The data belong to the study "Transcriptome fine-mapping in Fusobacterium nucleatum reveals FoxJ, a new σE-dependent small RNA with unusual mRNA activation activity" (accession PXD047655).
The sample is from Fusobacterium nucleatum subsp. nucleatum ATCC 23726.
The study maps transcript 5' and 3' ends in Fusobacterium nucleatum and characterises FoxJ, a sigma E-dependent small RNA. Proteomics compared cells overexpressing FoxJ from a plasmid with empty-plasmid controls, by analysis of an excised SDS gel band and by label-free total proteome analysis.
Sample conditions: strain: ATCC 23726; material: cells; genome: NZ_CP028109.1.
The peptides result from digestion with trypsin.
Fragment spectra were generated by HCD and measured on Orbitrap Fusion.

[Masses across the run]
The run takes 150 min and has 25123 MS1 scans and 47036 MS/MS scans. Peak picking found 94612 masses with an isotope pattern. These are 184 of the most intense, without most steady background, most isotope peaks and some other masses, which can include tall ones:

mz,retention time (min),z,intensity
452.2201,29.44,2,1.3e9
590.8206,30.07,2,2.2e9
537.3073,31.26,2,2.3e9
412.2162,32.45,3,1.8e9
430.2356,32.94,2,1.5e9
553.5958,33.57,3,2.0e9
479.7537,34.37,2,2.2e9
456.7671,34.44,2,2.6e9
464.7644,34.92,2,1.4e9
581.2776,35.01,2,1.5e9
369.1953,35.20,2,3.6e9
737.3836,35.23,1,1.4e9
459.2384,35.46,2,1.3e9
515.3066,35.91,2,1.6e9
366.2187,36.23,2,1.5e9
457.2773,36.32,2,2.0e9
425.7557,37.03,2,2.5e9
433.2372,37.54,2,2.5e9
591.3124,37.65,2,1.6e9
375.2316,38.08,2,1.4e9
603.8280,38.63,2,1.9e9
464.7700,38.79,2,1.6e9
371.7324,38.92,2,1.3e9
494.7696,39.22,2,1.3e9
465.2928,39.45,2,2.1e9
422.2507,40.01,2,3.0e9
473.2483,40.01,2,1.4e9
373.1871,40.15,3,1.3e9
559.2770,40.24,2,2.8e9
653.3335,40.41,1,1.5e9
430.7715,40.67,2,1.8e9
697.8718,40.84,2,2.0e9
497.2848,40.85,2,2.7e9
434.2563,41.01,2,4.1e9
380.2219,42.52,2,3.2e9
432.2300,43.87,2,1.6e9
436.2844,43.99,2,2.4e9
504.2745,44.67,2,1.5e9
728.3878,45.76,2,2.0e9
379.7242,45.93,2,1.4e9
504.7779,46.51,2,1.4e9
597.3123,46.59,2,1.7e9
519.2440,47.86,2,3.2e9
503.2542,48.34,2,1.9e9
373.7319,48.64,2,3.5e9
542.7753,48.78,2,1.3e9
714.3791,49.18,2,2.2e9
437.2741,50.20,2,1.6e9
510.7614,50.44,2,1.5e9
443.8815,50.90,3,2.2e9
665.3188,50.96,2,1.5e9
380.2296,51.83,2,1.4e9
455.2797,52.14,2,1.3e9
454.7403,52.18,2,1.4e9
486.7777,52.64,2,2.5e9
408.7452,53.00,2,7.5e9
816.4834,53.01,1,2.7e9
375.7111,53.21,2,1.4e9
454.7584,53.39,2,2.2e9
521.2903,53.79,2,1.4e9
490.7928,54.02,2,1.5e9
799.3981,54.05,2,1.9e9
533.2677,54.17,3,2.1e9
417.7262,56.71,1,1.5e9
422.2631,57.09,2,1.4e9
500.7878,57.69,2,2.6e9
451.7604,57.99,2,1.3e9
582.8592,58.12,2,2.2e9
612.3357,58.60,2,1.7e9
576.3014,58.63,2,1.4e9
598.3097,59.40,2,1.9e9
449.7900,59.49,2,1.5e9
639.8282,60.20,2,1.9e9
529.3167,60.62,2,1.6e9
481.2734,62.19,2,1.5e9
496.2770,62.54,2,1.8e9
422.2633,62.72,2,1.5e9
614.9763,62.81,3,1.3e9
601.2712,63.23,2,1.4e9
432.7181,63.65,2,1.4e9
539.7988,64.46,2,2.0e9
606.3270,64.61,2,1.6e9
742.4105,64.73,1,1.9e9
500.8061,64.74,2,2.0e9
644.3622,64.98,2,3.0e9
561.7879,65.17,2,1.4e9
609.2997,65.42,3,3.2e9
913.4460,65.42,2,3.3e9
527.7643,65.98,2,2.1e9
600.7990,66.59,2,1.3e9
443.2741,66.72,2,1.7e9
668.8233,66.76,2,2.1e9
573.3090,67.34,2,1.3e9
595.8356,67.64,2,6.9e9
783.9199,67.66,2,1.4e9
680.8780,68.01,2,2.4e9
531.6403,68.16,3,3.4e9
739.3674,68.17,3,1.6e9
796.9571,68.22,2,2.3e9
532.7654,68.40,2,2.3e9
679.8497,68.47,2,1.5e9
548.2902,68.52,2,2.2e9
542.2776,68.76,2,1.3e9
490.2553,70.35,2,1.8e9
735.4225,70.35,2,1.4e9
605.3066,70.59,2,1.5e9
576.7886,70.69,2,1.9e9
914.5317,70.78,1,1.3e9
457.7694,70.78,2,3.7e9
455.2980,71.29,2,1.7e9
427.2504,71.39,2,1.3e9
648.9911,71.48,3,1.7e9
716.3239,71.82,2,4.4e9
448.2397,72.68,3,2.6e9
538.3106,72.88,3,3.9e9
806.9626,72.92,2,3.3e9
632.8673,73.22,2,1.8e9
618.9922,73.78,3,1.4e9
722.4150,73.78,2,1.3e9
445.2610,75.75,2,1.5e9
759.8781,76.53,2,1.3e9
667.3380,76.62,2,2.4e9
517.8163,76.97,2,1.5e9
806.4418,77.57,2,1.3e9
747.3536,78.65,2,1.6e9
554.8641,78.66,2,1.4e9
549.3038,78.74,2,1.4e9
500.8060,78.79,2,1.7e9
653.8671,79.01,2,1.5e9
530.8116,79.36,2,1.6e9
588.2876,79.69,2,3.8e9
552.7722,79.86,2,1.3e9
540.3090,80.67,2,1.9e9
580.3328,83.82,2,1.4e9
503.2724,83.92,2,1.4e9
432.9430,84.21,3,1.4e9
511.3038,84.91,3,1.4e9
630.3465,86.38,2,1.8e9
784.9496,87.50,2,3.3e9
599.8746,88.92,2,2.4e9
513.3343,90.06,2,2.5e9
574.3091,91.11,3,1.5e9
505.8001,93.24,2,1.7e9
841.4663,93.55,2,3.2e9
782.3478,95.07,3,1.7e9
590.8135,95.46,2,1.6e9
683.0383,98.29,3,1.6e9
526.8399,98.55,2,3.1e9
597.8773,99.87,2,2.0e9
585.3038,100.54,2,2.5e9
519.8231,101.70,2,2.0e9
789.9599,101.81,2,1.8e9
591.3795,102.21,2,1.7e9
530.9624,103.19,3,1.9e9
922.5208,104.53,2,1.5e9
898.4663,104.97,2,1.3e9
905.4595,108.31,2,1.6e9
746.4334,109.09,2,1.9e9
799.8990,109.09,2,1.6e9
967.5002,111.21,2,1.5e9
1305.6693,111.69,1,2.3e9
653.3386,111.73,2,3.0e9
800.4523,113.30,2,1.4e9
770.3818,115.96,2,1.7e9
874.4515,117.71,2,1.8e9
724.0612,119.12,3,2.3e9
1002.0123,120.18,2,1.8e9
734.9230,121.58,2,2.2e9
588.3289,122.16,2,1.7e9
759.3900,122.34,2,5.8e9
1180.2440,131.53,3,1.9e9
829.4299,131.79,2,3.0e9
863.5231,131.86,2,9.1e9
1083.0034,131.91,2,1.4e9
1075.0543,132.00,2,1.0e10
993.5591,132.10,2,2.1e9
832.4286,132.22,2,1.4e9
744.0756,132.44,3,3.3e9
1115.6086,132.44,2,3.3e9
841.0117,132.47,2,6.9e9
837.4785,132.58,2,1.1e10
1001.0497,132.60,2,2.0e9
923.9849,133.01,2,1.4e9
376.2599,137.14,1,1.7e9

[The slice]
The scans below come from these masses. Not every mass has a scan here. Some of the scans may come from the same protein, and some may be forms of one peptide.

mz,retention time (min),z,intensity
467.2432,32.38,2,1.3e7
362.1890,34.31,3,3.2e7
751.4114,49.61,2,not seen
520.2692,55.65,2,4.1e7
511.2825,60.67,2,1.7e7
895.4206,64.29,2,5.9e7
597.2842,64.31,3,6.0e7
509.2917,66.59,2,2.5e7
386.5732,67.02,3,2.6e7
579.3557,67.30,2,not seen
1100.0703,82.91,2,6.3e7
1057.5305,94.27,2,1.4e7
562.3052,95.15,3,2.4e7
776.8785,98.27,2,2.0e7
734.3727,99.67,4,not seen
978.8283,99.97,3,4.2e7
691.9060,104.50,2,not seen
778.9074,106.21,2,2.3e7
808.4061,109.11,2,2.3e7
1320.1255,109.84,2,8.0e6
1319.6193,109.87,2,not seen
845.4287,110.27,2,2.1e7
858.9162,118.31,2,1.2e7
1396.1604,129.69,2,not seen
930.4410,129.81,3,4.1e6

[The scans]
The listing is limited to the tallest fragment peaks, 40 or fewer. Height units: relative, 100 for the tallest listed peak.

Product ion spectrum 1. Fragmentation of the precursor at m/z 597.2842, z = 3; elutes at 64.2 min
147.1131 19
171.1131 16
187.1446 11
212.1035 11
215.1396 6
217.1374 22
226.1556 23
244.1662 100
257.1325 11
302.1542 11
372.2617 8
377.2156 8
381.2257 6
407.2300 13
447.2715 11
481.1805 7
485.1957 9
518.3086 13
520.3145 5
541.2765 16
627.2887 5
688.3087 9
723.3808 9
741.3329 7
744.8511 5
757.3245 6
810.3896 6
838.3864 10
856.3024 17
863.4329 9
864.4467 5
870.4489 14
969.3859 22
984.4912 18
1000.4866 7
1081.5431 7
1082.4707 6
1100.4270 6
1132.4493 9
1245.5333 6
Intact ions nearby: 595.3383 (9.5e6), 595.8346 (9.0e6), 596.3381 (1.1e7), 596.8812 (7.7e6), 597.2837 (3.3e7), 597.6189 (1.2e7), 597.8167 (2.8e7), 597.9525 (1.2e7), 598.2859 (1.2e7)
Interpretation: GLMLGSC(cam)AHNNDIYPK (prob. 0.99)
From: Metallo-beta-lactamase domain protein (fprA, D5RFV7)
Marked peaks: 147.1131 [y1], 171.1131 [b2], 226.1556 [y2-H2O], 244.1662 [y2], 302.1542 [b3], 407.2300 [y3], 481.1805 [internal-HNND], 520.3145 [y4], 541.2765 [b6-H2O], 688.3087 [y12^2], 744.8511 [y13^2], 863.4329 [y7], 1000.4866 [y8]
Likely interfering peptide: IPNFDNLHPK (2+, m/z 597.82): 381.2257 [y3], 723.3808 [y6], 870.4489 [y7], 984.4912 [y8], 1081.5431 [y9]

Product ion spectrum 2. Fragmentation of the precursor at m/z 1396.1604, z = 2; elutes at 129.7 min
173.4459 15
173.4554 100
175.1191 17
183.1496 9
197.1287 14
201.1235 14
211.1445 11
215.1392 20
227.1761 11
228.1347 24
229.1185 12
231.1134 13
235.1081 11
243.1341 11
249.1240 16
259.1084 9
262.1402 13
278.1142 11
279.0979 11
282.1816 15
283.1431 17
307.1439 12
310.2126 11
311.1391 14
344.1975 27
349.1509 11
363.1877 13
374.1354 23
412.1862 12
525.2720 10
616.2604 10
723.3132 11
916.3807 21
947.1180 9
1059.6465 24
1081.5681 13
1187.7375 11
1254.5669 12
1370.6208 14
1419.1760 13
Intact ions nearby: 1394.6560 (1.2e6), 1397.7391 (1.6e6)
Interpretation: LTFYLMPMVHWPESMATYDITDK isolated at M+2 (prob. 0.60) or anything else (prob. 0.40)
From: Metallo-beta-lactamase domain protein (fprA, D5RFV7), if the peptide is right
Marked peaks: 197.1287 [b2-H2O], 215.1392 [b2], 262.1402 [y2], 344.1975 [b3-H2O], 363.1877 [y3], 525.2720 [b4], 1370.6208 [y12]

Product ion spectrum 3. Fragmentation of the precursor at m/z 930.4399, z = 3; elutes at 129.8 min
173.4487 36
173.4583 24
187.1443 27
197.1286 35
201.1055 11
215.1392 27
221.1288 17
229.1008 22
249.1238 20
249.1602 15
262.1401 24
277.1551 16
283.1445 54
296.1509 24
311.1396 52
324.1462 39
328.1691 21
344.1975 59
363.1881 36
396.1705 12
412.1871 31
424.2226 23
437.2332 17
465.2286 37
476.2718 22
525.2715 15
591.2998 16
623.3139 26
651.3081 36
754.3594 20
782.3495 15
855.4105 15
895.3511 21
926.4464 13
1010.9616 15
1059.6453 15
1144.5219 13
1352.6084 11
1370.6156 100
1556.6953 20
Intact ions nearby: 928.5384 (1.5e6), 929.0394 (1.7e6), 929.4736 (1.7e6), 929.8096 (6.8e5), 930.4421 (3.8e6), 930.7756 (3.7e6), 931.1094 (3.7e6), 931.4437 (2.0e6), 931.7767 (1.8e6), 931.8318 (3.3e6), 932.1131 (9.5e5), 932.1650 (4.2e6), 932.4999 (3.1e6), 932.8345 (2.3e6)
Interpretation: LTFYLMPMVHWPESMATYDITDK (prob. 0.99)
From: Metallo-beta-lactamase domain protein (fprA, D5RFV7)
Marked peaks: 187.1443 [a2], 197.1286 [b2-H2O], 201.1055 [internal-MP-CO], 215.1392 [b2], 221.1288 [internal-TF-CO], 229.1008 [internal-MP], 249.1238 [internal-TF], 249.1602 [internal-YL-CO], 262.1401 [y2], 277.1551 [internal-YL], 283.1445 [internal-FY-CO], 296.1509 [y5^2], 311.1396 [internal-FY], 324.1462 [internal-HW], 328.1691 [internal-PMV], 344.1975 [b3-H2O], 363.1881 [y3], 412.1871 [internal-TFY], 424.2226 [internal-FYL], 465.2286 [internal-PMVH], 476.2718 [y4], 525.2715 [b4], 591.2998 [y5], 651.3081 [internal-PMVHW], 754.3594 [y6], 855.4105 [y7], 926.4464 [y8], 1010.9616 [y17^2], 1144.5219 [y10], 1352.6084 [y12-H2O], 1370.6156 [y12], 1556.6953 [y13]

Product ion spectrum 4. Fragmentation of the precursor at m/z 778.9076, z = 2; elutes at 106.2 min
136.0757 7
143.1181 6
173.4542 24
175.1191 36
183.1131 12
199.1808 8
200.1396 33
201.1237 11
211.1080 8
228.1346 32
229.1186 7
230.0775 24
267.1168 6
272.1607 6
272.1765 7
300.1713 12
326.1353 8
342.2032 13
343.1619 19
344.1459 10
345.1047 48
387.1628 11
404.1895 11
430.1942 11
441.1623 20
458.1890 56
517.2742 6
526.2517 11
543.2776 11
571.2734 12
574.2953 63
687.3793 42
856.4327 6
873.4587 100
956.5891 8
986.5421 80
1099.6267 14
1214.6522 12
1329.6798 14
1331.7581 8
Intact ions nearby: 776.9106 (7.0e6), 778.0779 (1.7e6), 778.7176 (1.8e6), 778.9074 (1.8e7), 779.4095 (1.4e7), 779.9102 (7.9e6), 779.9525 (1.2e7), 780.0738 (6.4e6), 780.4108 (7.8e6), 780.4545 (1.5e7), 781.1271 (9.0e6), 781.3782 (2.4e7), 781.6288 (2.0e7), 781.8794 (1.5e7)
Interpretation: INDDIIWIGINDR (prob. 0.99)
From: Metallo-beta-lactamase domain protein (fprA, D5RFV7)
Marked peaks: 175.1191 [y1], 200.1396 [a2], 201.1237 [internal-DI-CO], 211.1080 [b2-NH3], 228.1346 [b2], 229.1186 [internal-DI], 230.0775 [internal-ND], 272.1765 [internal-IW-CO], 300.1713 [internal-IW], 326.1353 [b3-NH3], 342.2032 [internal-DII], 343.1619 [b3], 344.1459 [internal-DDI], 345.1047 [internal-NDD], 387.1628 [y3-NH3], 404.1895 [y3], 430.1942 [a4], 441.1623 [b4-NH3], 458.1890 [b4], 517.2742 [y4], 543.2776 [a5], 571.2734 [b5], 574.2953 [y5], 687.3793 [y6], 856.4327 [y7-NH3], 873.4587 [y7], 986.5421 [y8], 1099.6267 [y9], 1214.6522 [y10], 1329.6798 [y11]

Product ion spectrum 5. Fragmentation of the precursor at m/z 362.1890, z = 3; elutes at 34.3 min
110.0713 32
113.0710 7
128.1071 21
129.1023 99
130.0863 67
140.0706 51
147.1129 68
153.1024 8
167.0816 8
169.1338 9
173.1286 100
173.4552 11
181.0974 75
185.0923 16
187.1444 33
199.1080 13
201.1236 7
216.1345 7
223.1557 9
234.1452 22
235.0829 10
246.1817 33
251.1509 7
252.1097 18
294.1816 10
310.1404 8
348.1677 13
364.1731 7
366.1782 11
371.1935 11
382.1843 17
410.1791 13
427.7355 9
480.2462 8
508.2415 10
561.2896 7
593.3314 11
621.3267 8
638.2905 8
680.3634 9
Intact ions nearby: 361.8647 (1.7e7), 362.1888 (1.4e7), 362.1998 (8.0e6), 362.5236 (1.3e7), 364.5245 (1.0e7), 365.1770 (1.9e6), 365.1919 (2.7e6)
Interpretation: no reliable match

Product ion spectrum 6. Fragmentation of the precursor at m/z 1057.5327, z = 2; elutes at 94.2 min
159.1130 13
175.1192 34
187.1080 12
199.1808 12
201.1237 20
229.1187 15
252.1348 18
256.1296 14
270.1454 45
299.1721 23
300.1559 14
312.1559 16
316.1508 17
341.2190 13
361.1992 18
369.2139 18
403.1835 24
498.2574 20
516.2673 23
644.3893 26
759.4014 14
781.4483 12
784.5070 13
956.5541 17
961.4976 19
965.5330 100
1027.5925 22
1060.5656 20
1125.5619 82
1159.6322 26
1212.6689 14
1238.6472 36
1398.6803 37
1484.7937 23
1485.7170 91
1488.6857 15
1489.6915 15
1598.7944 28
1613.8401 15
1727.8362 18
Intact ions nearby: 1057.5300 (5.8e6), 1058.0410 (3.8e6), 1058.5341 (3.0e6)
Interpretation: LSSVEISC(cam)IC(cam)PSHGLIWR (prob. 0.99)
From: Metallo-beta-lactamase domain protein (fprA, D5RFV7)
Marked peaks: 159.1130 [internal-SV-CO], 175.1192 [y1], 187.1080 [internal-SV], 201.1237 [b2], 229.1187 [internal-VE], 270.1454 [b3-H2O], 316.1508 [internal-SVE], 361.1992 [y2], 369.2139 [b4-H2O], 403.1835 [internal-SSVE], 498.2574 [b5-H2O], 516.2673 [b5], 644.3893 [y5], 781.4483 [y6], 965.5330 [y8], 1125.5619 [y9], 1238.6472 [y10], 1398.6803 [y11], 1485.7170 [y12], 1598.7944 [y13], 1727.8362 [y14]

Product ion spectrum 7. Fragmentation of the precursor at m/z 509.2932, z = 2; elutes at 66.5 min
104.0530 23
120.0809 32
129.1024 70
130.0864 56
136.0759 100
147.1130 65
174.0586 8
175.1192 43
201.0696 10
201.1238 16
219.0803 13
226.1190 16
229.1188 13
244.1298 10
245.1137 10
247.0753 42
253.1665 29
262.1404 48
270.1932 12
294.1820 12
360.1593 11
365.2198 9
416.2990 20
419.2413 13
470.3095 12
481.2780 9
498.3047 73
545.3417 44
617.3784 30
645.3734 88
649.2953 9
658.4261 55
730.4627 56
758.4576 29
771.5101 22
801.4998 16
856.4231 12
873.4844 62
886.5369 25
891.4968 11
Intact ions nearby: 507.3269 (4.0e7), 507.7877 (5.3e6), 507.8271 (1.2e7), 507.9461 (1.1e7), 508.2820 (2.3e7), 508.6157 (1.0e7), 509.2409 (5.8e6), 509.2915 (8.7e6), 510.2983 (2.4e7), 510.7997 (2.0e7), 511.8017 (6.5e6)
Interpretation: MDILEIKR (prob. 0.99)
From: Peptide chain release factor 2 (prfB, A0AAX3MCE1)
Marked peaks: 104.0530 [imm(M)], 175.1192 [y1], 219.0803 [a2], 247.0753 [b2], 360.1593 [b3], 416.2990 [y3], 545.3417 [y4], 658.4261 [y5], 771.5101 [y6], 886.5369 [y7]

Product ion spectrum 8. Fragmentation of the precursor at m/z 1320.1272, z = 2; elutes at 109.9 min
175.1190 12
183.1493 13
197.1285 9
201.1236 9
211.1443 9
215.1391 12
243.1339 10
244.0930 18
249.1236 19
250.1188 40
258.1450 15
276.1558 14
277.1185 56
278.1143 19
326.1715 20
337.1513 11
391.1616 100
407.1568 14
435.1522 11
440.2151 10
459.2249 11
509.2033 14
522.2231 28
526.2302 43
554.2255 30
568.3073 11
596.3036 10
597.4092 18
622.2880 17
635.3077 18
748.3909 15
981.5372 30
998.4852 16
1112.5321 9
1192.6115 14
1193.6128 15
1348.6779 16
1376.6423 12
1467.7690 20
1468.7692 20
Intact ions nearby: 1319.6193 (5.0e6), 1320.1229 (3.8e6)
Interpretation: FENYIPLDNGVTYNSYLIMDEK isolated at M+1 (prob. 0.85) or FENYIPLDN(deam)GVTYNSYLIMDEK (prob. 0.05)
The extra dalton could be deamidation or an isotope peak.
From: Metallo-beta-lactamase domain protein (fprA, D5RFV7)
Marked peaks for the first candidate: 183.1493 [internal-IP-CO], 201.1236 [internal-VT], 211.1443 [internal-IP], 244.0930 [internal-EN], 249.1236 [a2], 250.1188 [internal-NY-CO], 258.1450 [y2-H2O], 276.1558 [y2], 277.1185 [b2], 278.1143 [internal-NY], 326.1715 [internal-PLD], 391.1616 [b3], 407.1568 [internal-ENY], 440.2151 [internal-PLDN], 522.2231 [y4], 526.2302 [a4], 554.2255 [b4], 596.3036 [internal-PLDNGV], 635.3077 [y5], 748.3909 [y6], 998.4852 [y8], 1112.5321 [y9], 1376.6423 [y11]

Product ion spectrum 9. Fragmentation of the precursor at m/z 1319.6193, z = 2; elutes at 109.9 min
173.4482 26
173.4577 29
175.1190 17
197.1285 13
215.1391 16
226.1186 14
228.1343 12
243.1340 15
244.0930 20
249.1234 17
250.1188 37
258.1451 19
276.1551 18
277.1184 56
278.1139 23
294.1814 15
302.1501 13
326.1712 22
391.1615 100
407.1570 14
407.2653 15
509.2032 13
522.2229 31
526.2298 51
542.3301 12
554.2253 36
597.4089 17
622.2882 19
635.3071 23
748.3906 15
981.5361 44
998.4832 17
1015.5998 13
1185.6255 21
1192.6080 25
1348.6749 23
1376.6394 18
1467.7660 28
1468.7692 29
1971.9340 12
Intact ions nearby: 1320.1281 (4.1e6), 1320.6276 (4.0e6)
Interpretation: FENYIPLDNGVTYNSYLIMDEK (prob. 0.90)
From: Metallo-beta-lactamase domain protein (fprA, D5RFV7)
Marked peaks: 249.1234 [a2], 258.1451 [y2-H2O], 276.1551 [y2], 277.1184 [b2], 326.1712 [internal-PLD], 391.1615 [b3], 407.1570 [internal-ENY], 522.2229 [y4], 526.2298 [a4], 554.2253 [b4], 635.3071 [y5], 748.3906 [y6], 998.4832 [y8], 1376.6394 [y11], 1971.9340 [y17]

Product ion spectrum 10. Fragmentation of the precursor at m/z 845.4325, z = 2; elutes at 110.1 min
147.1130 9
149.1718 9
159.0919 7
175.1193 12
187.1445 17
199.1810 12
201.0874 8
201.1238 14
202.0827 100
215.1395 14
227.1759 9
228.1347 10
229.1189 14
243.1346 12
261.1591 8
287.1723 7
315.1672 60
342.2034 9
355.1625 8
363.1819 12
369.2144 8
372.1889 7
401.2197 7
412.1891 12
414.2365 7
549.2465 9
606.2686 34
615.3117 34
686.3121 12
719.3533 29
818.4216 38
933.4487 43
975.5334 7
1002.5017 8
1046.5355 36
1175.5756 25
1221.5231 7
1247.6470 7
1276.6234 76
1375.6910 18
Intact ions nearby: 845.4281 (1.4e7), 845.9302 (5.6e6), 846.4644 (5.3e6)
Interpretation: SNLVTEIDVLGGEMGR (prob. 0.99)
From: tRNA uridine 5-carboxymethylaminomethyl modification enzyme MnmG 1 (mnmG1, Q8RHA1)
Marked peaks: 175.1193 [y1], 201.1238 [internal-VT], 202.0827 [b2], 215.1395 [internal-EI-CO], 228.1347 [internal-NL], 229.1189 [internal-ID], 243.1346 [internal-EI], 287.1723 [a3], 315.1672 [b3], 363.1819 [y3], 414.2365 [b4], 549.2465 [y5], 606.2686 [y6], 719.3533 [y7], 818.4216 [y8], 933.4487 [y9], 1046.5355 [y10], 1175.5756 [y11], 1276.6234 [y12], 1375.6910 [y13]

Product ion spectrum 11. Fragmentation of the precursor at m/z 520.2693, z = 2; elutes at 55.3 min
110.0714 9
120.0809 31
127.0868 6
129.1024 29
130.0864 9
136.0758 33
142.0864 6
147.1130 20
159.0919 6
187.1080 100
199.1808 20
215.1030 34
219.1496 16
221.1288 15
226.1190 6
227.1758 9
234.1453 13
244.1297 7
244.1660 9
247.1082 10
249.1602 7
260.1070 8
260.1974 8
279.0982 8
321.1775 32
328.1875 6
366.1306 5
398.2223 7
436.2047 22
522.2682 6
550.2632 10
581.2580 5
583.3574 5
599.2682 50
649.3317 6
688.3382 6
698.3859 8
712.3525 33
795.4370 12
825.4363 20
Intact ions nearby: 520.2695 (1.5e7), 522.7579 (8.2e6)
Interpretation: DVIIYDSSK (prob. 0.99)
From: Metallo-beta-lactamase domain protein (fprA, D5RFV7)
Marked peaks: 129.1024 [y1-H2O], 130.0864 [y1-NH3], 136.0758 [imm(Y)], 147.1130 [y1], 187.1080 [a2], 199.1808 [internal-II-CO], 215.1030 [b2], 227.1758 [internal-II], 234.1453 [y2], 279.0982 [internal-YD], 321.1775 [y3], 328.1875 [b3], 366.1306 [internal-YDS], 436.2047 [y4], 581.2580 [y5-H2O], 599.2682 [y5], 712.3525 [y6], 825.4363 [y7]

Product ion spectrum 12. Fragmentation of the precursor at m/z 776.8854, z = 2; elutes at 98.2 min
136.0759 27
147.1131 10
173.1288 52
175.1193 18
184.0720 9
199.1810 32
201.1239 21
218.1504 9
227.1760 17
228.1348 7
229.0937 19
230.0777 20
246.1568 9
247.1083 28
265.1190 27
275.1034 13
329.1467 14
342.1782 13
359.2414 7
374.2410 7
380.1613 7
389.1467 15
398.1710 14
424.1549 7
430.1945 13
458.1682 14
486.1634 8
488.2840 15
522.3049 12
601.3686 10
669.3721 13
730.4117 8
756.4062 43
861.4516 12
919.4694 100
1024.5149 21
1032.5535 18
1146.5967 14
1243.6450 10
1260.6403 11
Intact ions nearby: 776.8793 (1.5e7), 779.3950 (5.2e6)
Interpretation: SINDVYMEINNLK (prob. 0.99)
From: tRNA uridine 5-carboxymethylaminomethyl modification enzyme MnmG 1 (mnmG1, Q8RHA1)
Marked peaks: 136.0759 [imm(Y)], 147.1131 [y1], 173.1288 [a2], 201.1239 [b2], 329.1467 [internal-NDV], 342.1782 [internal-INN], 374.2410 [y3], 424.1549 [internal-YME], 430.1945 [b4], 488.2840 [y4], 601.3686 [y5], 730.4117 [y6], 861.4516 [y7], 1024.5149 [y8]
Likely interfering peptide: EYNNIYSFYLAR (2+, m/z 776.88): 175.1193 [y1], 246.1568 [y2], 359.2414 [y3], 522.3049 [y4], 669.3721 [y5], 756.4062 [y6], 919.4694 [y7], 1032.5535 [y8], 1146.5967 [y9], 1260.6403 [y10]

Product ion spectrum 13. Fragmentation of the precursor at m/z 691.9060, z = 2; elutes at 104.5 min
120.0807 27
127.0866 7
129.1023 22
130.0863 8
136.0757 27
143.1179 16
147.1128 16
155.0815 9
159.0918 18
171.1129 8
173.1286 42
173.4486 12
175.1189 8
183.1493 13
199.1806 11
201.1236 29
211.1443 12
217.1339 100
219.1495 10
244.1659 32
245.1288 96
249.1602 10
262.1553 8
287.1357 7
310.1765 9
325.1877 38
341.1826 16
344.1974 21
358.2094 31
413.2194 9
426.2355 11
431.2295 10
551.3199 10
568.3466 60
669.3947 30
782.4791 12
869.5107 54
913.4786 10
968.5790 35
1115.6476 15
Interpretation: GLPFVSLTPINPK (prob. 0.99)
From: N-acetyltransferase domain-containing protein (HMPREF0397_0176, D5RAE1)
Marked peaks: 120.0807 [imm(F)], 129.1023 [y1-H2O], 130.0863 [y1-NH3], 143.1179 [a2], 147.1128 [y1], 171.1129 [b2], 173.1286 [internal-SL-CO], 183.1493 [internal-LP-CO], 201.1236 [internal-SL], 211.1443 [internal-LP], 217.1339 [internal-PF-CO], 244.1659 [y2], 245.1288 [internal-PF], 325.1877 [internal-PIN], 341.1826 [y3-NH3], 344.1974 [internal-PFV], 358.2094 [y3], 426.2355 [internal-TPIN], 431.2295 [internal-PFVS], 551.3199 [y5-NH3], 568.3466 [y5], 669.3947 [y6], 782.4791 [y7], 869.5107 [y8], 968.5790 [y9], 1115.6476 [y10]

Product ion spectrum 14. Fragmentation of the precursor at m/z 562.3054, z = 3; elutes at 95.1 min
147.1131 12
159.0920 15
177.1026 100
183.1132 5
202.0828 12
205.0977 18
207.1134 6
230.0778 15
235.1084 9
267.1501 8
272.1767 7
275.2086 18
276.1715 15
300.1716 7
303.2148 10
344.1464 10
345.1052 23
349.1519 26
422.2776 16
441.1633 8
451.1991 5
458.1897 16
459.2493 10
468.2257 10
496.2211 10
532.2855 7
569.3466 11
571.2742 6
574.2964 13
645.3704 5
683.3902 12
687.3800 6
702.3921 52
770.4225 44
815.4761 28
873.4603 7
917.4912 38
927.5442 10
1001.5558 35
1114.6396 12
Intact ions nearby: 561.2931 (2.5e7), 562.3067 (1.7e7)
Relative to scan 4, the neutral mass is about 128.09 Da heavier. The peaks in common include scan 4's b4 and b5. Shifted by that mass: that scan's y1 to 303.2148 (y2 here), y3 to 532.2855 (y4 here), y4 to 645.3704 (y5 here), y5 to 702.3921 (y6 here), y6 to 815.4761 (y7 here).
Interpretation: INDDIIWIGINDRK (prob. 0.99)
From: Metallo-beta-lactamase domain protein (fprA, D5RFV7)
Marked peaks: 147.1131 [y1], 159.0920 [imm(W)], 303.2148 [y2], 344.1464 [internal-DDI], 345.1052 [internal-NDD], 441.1633 [b4-NH3], 458.1897 [b4], 532.2855 [y4], 571.2742 [b5], 645.3704 [y5], 702.3921 [y6], 815.4761 [y7], 1001.5558 [y8], 1114.6396 [y9]
Likely interfering peptide: GFFSNFFKK (2+, m/z 561.29): 205.0977 [b2], 275.2086 [y2], 422.2776 [y3], 569.3466 [y4], 683.3902 [y5], 770.4225 [y6], 917.4912 [y7]

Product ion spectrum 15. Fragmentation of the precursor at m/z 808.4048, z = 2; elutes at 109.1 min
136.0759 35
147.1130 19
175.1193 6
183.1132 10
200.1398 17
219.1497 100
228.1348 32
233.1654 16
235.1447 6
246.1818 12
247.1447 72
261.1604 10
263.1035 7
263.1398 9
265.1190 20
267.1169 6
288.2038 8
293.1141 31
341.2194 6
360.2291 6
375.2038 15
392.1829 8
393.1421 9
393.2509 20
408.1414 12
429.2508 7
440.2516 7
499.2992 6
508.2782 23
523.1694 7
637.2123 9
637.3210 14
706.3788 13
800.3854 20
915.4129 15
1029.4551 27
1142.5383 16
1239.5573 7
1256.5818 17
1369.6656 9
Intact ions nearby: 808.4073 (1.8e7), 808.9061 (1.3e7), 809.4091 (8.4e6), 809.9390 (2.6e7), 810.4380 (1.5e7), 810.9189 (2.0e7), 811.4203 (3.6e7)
Interpretation: VFLNLNDYEDFVK (prob. 0.99)
From: tRNA uridine 5-carboxymethylaminomethyl modification enzyme MnmG 1 (mnmG1, Q8RHA1)
Marked peaks: 136.0759 [imm(Y)], 147.1130 [y1], 200.1398 [internal-LN-CO], 219.1497 [a2], 228.1348 [internal-LN], 233.1654 [internal-FL-CO], 246.1818 [y2], 247.1447 [b2], 261.1604 [internal-FL], 263.1035 [internal-DF], 265.1190 [internal-YE-CO], 293.1141 [internal-YE], 341.2194 [internal-LNL], 360.2291 [b3], 375.2038 [internal-FLN], 392.1829 [y6-NH3^2], 393.1421 [internal-NDY], 393.2509 [y3], 408.1414 [internal-DYE], 508.2782 [y4], 523.1694 [internal-DYED], 637.3210 [y5], 800.3854 [y6], 915.4129 [y7], 1029.4551 [y8], 1142.5383 [y9], 1239.5573 [y10-NH3], 1256.5818 [y10], 1369.6656 [y11]

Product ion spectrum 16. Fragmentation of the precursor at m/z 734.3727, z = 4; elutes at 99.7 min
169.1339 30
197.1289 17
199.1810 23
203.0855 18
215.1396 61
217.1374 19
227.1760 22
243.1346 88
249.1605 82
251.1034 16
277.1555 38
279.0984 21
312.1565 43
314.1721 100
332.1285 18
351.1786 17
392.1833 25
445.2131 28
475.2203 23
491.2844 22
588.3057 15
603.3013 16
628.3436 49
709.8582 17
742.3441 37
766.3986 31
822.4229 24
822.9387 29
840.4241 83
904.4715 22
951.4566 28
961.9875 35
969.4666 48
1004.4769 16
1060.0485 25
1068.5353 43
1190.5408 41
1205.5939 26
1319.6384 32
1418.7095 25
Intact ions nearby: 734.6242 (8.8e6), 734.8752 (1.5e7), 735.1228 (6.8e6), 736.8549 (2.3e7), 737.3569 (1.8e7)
Interpretation: IEAMIGNSPVDYIIVNHVEPDHSGSIK (prob. 0.98)
From: Metallo-beta-lactamase domain protein (fprA, D5RFV7)
Marked peaks: 169.1339 [internal-PV-CO], 197.1289 [internal-PV], 199.1810 [internal-II-CO], 203.0855 [internal-AM], 215.1396 [a2], 227.1760 [internal-II], 243.1346 [b2], 249.1605 [internal-YI-CO], 251.1034 [internal-DY-CO], 277.1555 [internal-YI], 279.0984 [internal-DY], 312.1565 [internal-PVD], 314.1721 [b3], 332.1285 [internal-EAM], 351.1786 [internal-VNH], 392.1833 [internal-DYI], 445.2131 [b4], 475.2203 [internal-PVDY], 491.2844 [y5], 588.3057 [internal-PVDYI], 603.3013 [y11^2], 628.3436 [y6], 709.8582 [y13^2], 766.3986 [y14^2], 822.9387 [y15^2], 840.4241 [y8], 904.4715 [y16^2], 951.4566 [y9-H2O], 961.9875 [y17^2], 969.4666 [y9], 1060.0485 [y19^2], 1068.5353 [y10], 1205.5939 [y11], 1319.6384 [y12], 1418.7095 [y13]

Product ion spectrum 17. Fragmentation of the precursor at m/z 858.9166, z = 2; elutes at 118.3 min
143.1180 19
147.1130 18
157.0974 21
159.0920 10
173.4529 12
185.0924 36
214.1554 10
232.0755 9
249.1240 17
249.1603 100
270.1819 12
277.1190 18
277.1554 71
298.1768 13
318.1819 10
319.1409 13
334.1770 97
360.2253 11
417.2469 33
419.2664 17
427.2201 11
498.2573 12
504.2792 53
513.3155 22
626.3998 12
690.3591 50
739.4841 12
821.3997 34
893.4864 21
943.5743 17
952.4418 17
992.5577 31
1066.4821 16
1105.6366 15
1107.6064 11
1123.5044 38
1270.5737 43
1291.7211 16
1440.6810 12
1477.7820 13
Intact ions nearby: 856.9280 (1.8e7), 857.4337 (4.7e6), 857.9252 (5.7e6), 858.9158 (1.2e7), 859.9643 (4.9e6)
Interpretation: YLGIFGNMMWSGGGVK (prob. 0.99)
From: Metallo-beta-lactamase domain protein (fprA, D5RFV7)
Marked peaks: 147.1130 [y1], 157.0974 [internal-GV], 159.0920 [imm(W)], 249.1603 [a2], 277.1554 [b2], 318.1819 [internal-GIF], 319.1409 [internal-FGN], 334.1770 [b3], 360.2253 [y4], 417.2469 [y5], 504.2792 [y6], 690.3591 [y7], 821.3997 [y8], 952.4418 [y9], 1066.4821 [y10], 1123.5044 [y11], 1270.5737 [y12], 1440.6810 [y14]

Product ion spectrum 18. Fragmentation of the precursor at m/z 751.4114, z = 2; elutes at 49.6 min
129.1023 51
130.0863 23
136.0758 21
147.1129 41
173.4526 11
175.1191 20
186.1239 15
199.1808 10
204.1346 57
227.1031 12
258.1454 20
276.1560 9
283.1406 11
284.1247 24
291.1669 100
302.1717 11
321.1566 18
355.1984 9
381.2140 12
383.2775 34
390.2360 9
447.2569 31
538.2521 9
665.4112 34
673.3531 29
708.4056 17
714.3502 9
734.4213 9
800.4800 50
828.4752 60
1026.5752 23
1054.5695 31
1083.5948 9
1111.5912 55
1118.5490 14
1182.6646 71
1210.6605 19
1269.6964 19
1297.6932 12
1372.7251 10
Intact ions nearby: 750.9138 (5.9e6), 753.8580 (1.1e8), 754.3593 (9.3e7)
Interpretation: unknown
Seems to contain ions of: ILRPANYPEGVSGK (2+, m/z 750.91): 147.1129 [y1], 204.1346 [y2], 291.1669 [y3], 383.2775 [b3], 390.2360 [y4], 447.2569 [y5], 665.4112 [b6], 673.3531 [y7], 828.4752 [b7], 1054.5695 [b9], 1111.5912 [b10], 1118.5490 [y11], 1210.6605 [b11], 1297.6932 [b12]

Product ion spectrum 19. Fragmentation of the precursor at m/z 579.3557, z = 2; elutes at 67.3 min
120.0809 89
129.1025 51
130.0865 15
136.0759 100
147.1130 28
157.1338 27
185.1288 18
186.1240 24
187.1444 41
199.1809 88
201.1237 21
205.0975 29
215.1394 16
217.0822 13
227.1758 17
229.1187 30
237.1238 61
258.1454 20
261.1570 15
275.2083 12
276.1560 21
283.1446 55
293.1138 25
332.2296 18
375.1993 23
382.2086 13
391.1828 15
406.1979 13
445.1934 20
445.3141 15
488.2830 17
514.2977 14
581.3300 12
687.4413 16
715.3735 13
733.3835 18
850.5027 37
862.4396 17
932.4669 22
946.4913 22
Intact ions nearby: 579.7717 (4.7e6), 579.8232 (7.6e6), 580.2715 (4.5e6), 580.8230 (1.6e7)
Interpretation: FGAPVNAILKK (prob. 0.90)
From: Metallo-beta-lactamase domain protein (fprA, D5RFV7)
Marked peaks: 120.0809 [imm(F)], 129.1025 [y1-H2O], 130.0865 [y1-NH3], 147.1130 [y1], 205.0975 [b2], 275.2083 [y2]

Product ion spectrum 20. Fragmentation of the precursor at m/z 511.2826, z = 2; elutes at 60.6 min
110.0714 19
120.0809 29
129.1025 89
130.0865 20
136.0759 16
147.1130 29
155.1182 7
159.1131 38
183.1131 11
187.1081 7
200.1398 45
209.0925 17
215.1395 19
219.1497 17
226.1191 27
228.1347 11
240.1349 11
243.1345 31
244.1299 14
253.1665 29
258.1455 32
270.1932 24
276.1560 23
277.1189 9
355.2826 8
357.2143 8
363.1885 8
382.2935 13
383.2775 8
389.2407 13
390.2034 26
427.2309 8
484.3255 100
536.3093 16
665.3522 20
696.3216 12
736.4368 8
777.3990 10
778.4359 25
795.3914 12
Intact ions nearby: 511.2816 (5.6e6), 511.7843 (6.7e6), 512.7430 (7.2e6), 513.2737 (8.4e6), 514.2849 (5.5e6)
Interpretation: DKIEFLEK (prob. 0.99)
From: tRNA uridine 5-carboxymethylaminomethyl modification enzyme MnmG 1 (mnmG1, Q8RHA1)
Marked peaks: 120.0809 [imm(F)], 129.1025 [y1-H2O], 130.0865 [y1-NH3], 147.1130 [y1], 226.1191 [b2-H2O], 244.1299 [b2], 258.1455 [y2-H2O], 276.1560 [y2], 357.2143 [b3], 389.2407 [y3], 390.2034 [internal-IEF], 536.3093 [y4], 665.3522 [y5], 778.4359 [y6]

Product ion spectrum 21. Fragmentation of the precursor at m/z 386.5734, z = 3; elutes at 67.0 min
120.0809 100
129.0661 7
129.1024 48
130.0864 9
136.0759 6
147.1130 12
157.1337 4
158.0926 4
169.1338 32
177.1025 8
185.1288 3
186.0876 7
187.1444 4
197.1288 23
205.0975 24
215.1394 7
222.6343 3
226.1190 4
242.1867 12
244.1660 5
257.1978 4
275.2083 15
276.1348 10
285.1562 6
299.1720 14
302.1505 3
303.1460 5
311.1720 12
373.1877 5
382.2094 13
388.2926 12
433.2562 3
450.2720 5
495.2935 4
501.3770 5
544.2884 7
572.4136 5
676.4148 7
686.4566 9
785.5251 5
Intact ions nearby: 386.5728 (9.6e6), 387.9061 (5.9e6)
Same neutral mass as scan 19, in a different charge state and at about the same time. Shared peaks include that scan's b2, y1 and y2.
Interpretation: FGAPVNAILKK (prob. 0.99)
From: Metallo-beta-lactamase domain protein (fprA, D5RFV7)
Marked peaks: 120.0809 [imm(F)], 129.0661 [internal-GA], 129.1024 [y1-H2O], 130.0864 [y1-NH3], 147.1130 [y1], 157.1337 [internal-AI-CO], 158.0926 [internal-NA-CO], 169.1338 [internal-PV-CO], 177.1025 [a2], 185.1288 [internal-AI], 186.0876 [internal-NA], 197.1288 [internal-PV], 205.0975 [b2], 226.1190 [internal-GAP], 242.1867 [internal-LK], 257.1978 [y2-H2O], 275.2083 [y2], 276.1348 [b3], 285.1562 [internal-VNA], 299.1720 [internal-NAI], 311.1720 [internal-PVN], 373.1877 [b4], 382.2094 [internal-APVN], 388.2926 [y3], 495.2935 [internal-PVNAI], 501.3770 [y4], 572.4136 [y5], 686.4566 [y6], 785.5251 [y7]

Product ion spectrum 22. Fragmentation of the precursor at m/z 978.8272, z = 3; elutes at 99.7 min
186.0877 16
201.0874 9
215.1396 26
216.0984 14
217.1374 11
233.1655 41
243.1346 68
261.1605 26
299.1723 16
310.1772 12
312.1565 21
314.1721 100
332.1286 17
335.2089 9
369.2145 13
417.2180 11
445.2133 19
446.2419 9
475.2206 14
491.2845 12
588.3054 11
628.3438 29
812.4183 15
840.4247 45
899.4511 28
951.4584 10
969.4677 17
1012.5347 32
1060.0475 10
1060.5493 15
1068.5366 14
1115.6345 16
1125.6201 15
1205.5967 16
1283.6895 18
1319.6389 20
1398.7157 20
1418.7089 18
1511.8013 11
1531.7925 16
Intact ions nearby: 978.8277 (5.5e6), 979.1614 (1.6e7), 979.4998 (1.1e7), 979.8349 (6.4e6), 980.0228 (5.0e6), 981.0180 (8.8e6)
Same neutral mass as scan 16, in a different charge state and at about the same time. Shared peaks include scan 16's y6, y8, y9, y10, y11, y12, y13 and y19^2.
Interpretation: IEAMIGNSPVDYIIVNHVEPDHSGSIK (prob. 0.99)
From: Metallo-beta-lactamase domain protein (fprA, D5RFV7)
Marked peaks: 201.0874 [internal-EA], 215.1396 [a2], 243.1346 [b2], 312.1565 [internal-PVD], 314.1721 [b3], 332.1286 [internal-EAM], 417.2180 [a4], 445.2133 [b4], 475.2206 [internal-PVDY], 491.2845 [y5], 588.3054 [internal-PVDYI], 628.3438 [y6], 840.4247 [y8], 951.4584 [y9-H2O], 969.4677 [y9], 1060.0475 [y19^2], 1060.5493 [y19^2 isotope], 1068.5366 [y10], 1205.5967 [y11], 1319.6389 [y12], 1418.7089 [y13], 1531.7925 [y14]

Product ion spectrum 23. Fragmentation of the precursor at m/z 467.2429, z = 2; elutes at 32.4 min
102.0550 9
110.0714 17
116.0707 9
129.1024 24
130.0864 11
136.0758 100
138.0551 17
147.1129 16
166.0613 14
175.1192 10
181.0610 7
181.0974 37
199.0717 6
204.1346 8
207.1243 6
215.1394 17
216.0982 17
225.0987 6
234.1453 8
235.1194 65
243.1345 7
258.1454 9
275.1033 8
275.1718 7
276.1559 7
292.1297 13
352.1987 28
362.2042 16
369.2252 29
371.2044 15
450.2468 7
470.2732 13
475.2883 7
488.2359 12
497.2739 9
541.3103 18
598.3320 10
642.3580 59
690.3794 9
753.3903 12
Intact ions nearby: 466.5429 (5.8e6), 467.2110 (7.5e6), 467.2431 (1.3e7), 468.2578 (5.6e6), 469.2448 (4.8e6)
Interpretation: YQTATPPR (prob. 0.99)
From: tRNA uridine 5-carboxymethylaminomethyl modification enzyme MnmG 1 (mnmG1, Q8RHA1)
Marked peaks: 136.0758 [imm(Y)], 175.1192 [y1], 275.1033 [b2-NH3], 292.1297 [b2], 352.1987 [y3-NH3], 369.2252 [y3], 470.2732 [y4], 541.3103 [y5], 642.3580 [y6], 753.3903 [y7-NH3]
Likely interfering peptide: IESQISAGK (2+, m/z 466.76): 147.1129 [y1], 204.1346 [y2], 243.1345 [b2], 275.1718 [y3], 362.2042 [y4], 475.2883 [y5], 690.3794 [y7]

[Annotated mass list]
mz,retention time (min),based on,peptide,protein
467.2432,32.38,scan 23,YQTATPPR,mnmG1
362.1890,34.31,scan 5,unassigned,-
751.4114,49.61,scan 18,unassigned,-
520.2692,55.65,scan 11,DVIIYDSSK,fprA
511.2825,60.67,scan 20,DKIEFLEK,mnmG1
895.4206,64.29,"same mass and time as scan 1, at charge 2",GLMLGSC(cam)AHNNDIYPK,fprA
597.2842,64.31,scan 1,GLMLGSC(cam)AHNNDIYPK,fprA
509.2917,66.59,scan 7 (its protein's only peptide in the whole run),MDILEIKR,prfB (rests on one peptide)
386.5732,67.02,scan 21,FGAPVNAILKK,fprA
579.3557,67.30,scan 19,FGAPVNAILKK,fprA
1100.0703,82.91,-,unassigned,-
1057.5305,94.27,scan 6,LSSVEISC(cam)IC(cam)PSHGLIWR,fprA
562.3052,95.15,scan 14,INDDIIWIGINDRK,fprA
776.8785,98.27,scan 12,SINDVYMEINNLK,mnmG1
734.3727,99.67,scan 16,IEAMIGNSPVDYIIVNHVEPDHSGSIK,fprA
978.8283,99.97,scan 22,IEAMIGNSPVDYIIVNHVEPDHSGSIK,fprA
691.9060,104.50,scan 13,GLPFVSLTPINPK,N-acetyltransferase domain-containing protein (D5RAE1)
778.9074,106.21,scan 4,INDDIIWIGINDR,fprA
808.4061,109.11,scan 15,VFLNLNDYEDFVK,mnmG1
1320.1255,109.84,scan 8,FENYIPLDNGVTYNSYLIMDEK isolated at M+1,fprA
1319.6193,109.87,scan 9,FENYIPLDNGVTYNSYLIMDEK,fprA
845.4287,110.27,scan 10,SNLVTEIDVLGGEMGR,mnmG1
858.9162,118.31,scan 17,YLGIFGNMMWSGGGVK,fprA
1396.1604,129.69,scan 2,LTFYLMPMVHWPESMATYDITDK isolated at M+2 (uncertain),"fprA, if the peptide is right"
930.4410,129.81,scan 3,LTFYLMPMVHWPESMATYDITDK,fprA

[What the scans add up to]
- Scans 1, 3, 4, 6, 8, 9, 11, 14, 16, 17, 19, 21 and 22: 10 peptides of Metallo-beta-lactamase domain protein (fprA, D5RFV7). These scans cover residues 7-20, 24-45, 64-90, 139-161, 204-232, 284-292, 307-322 and 339-354 of its 403 residues. Scan 2 may belong here too.
- Scans 10, 12, 15, 20 and 23: 5 peptides of tRNA uridine 5-carboxymethylaminomethyl modification enzyme MnmG 1 (mnmG1, Q8RHA1). These scans cover residues 55-70, 205-212, 468-488 and 532-544 of its 628 residues.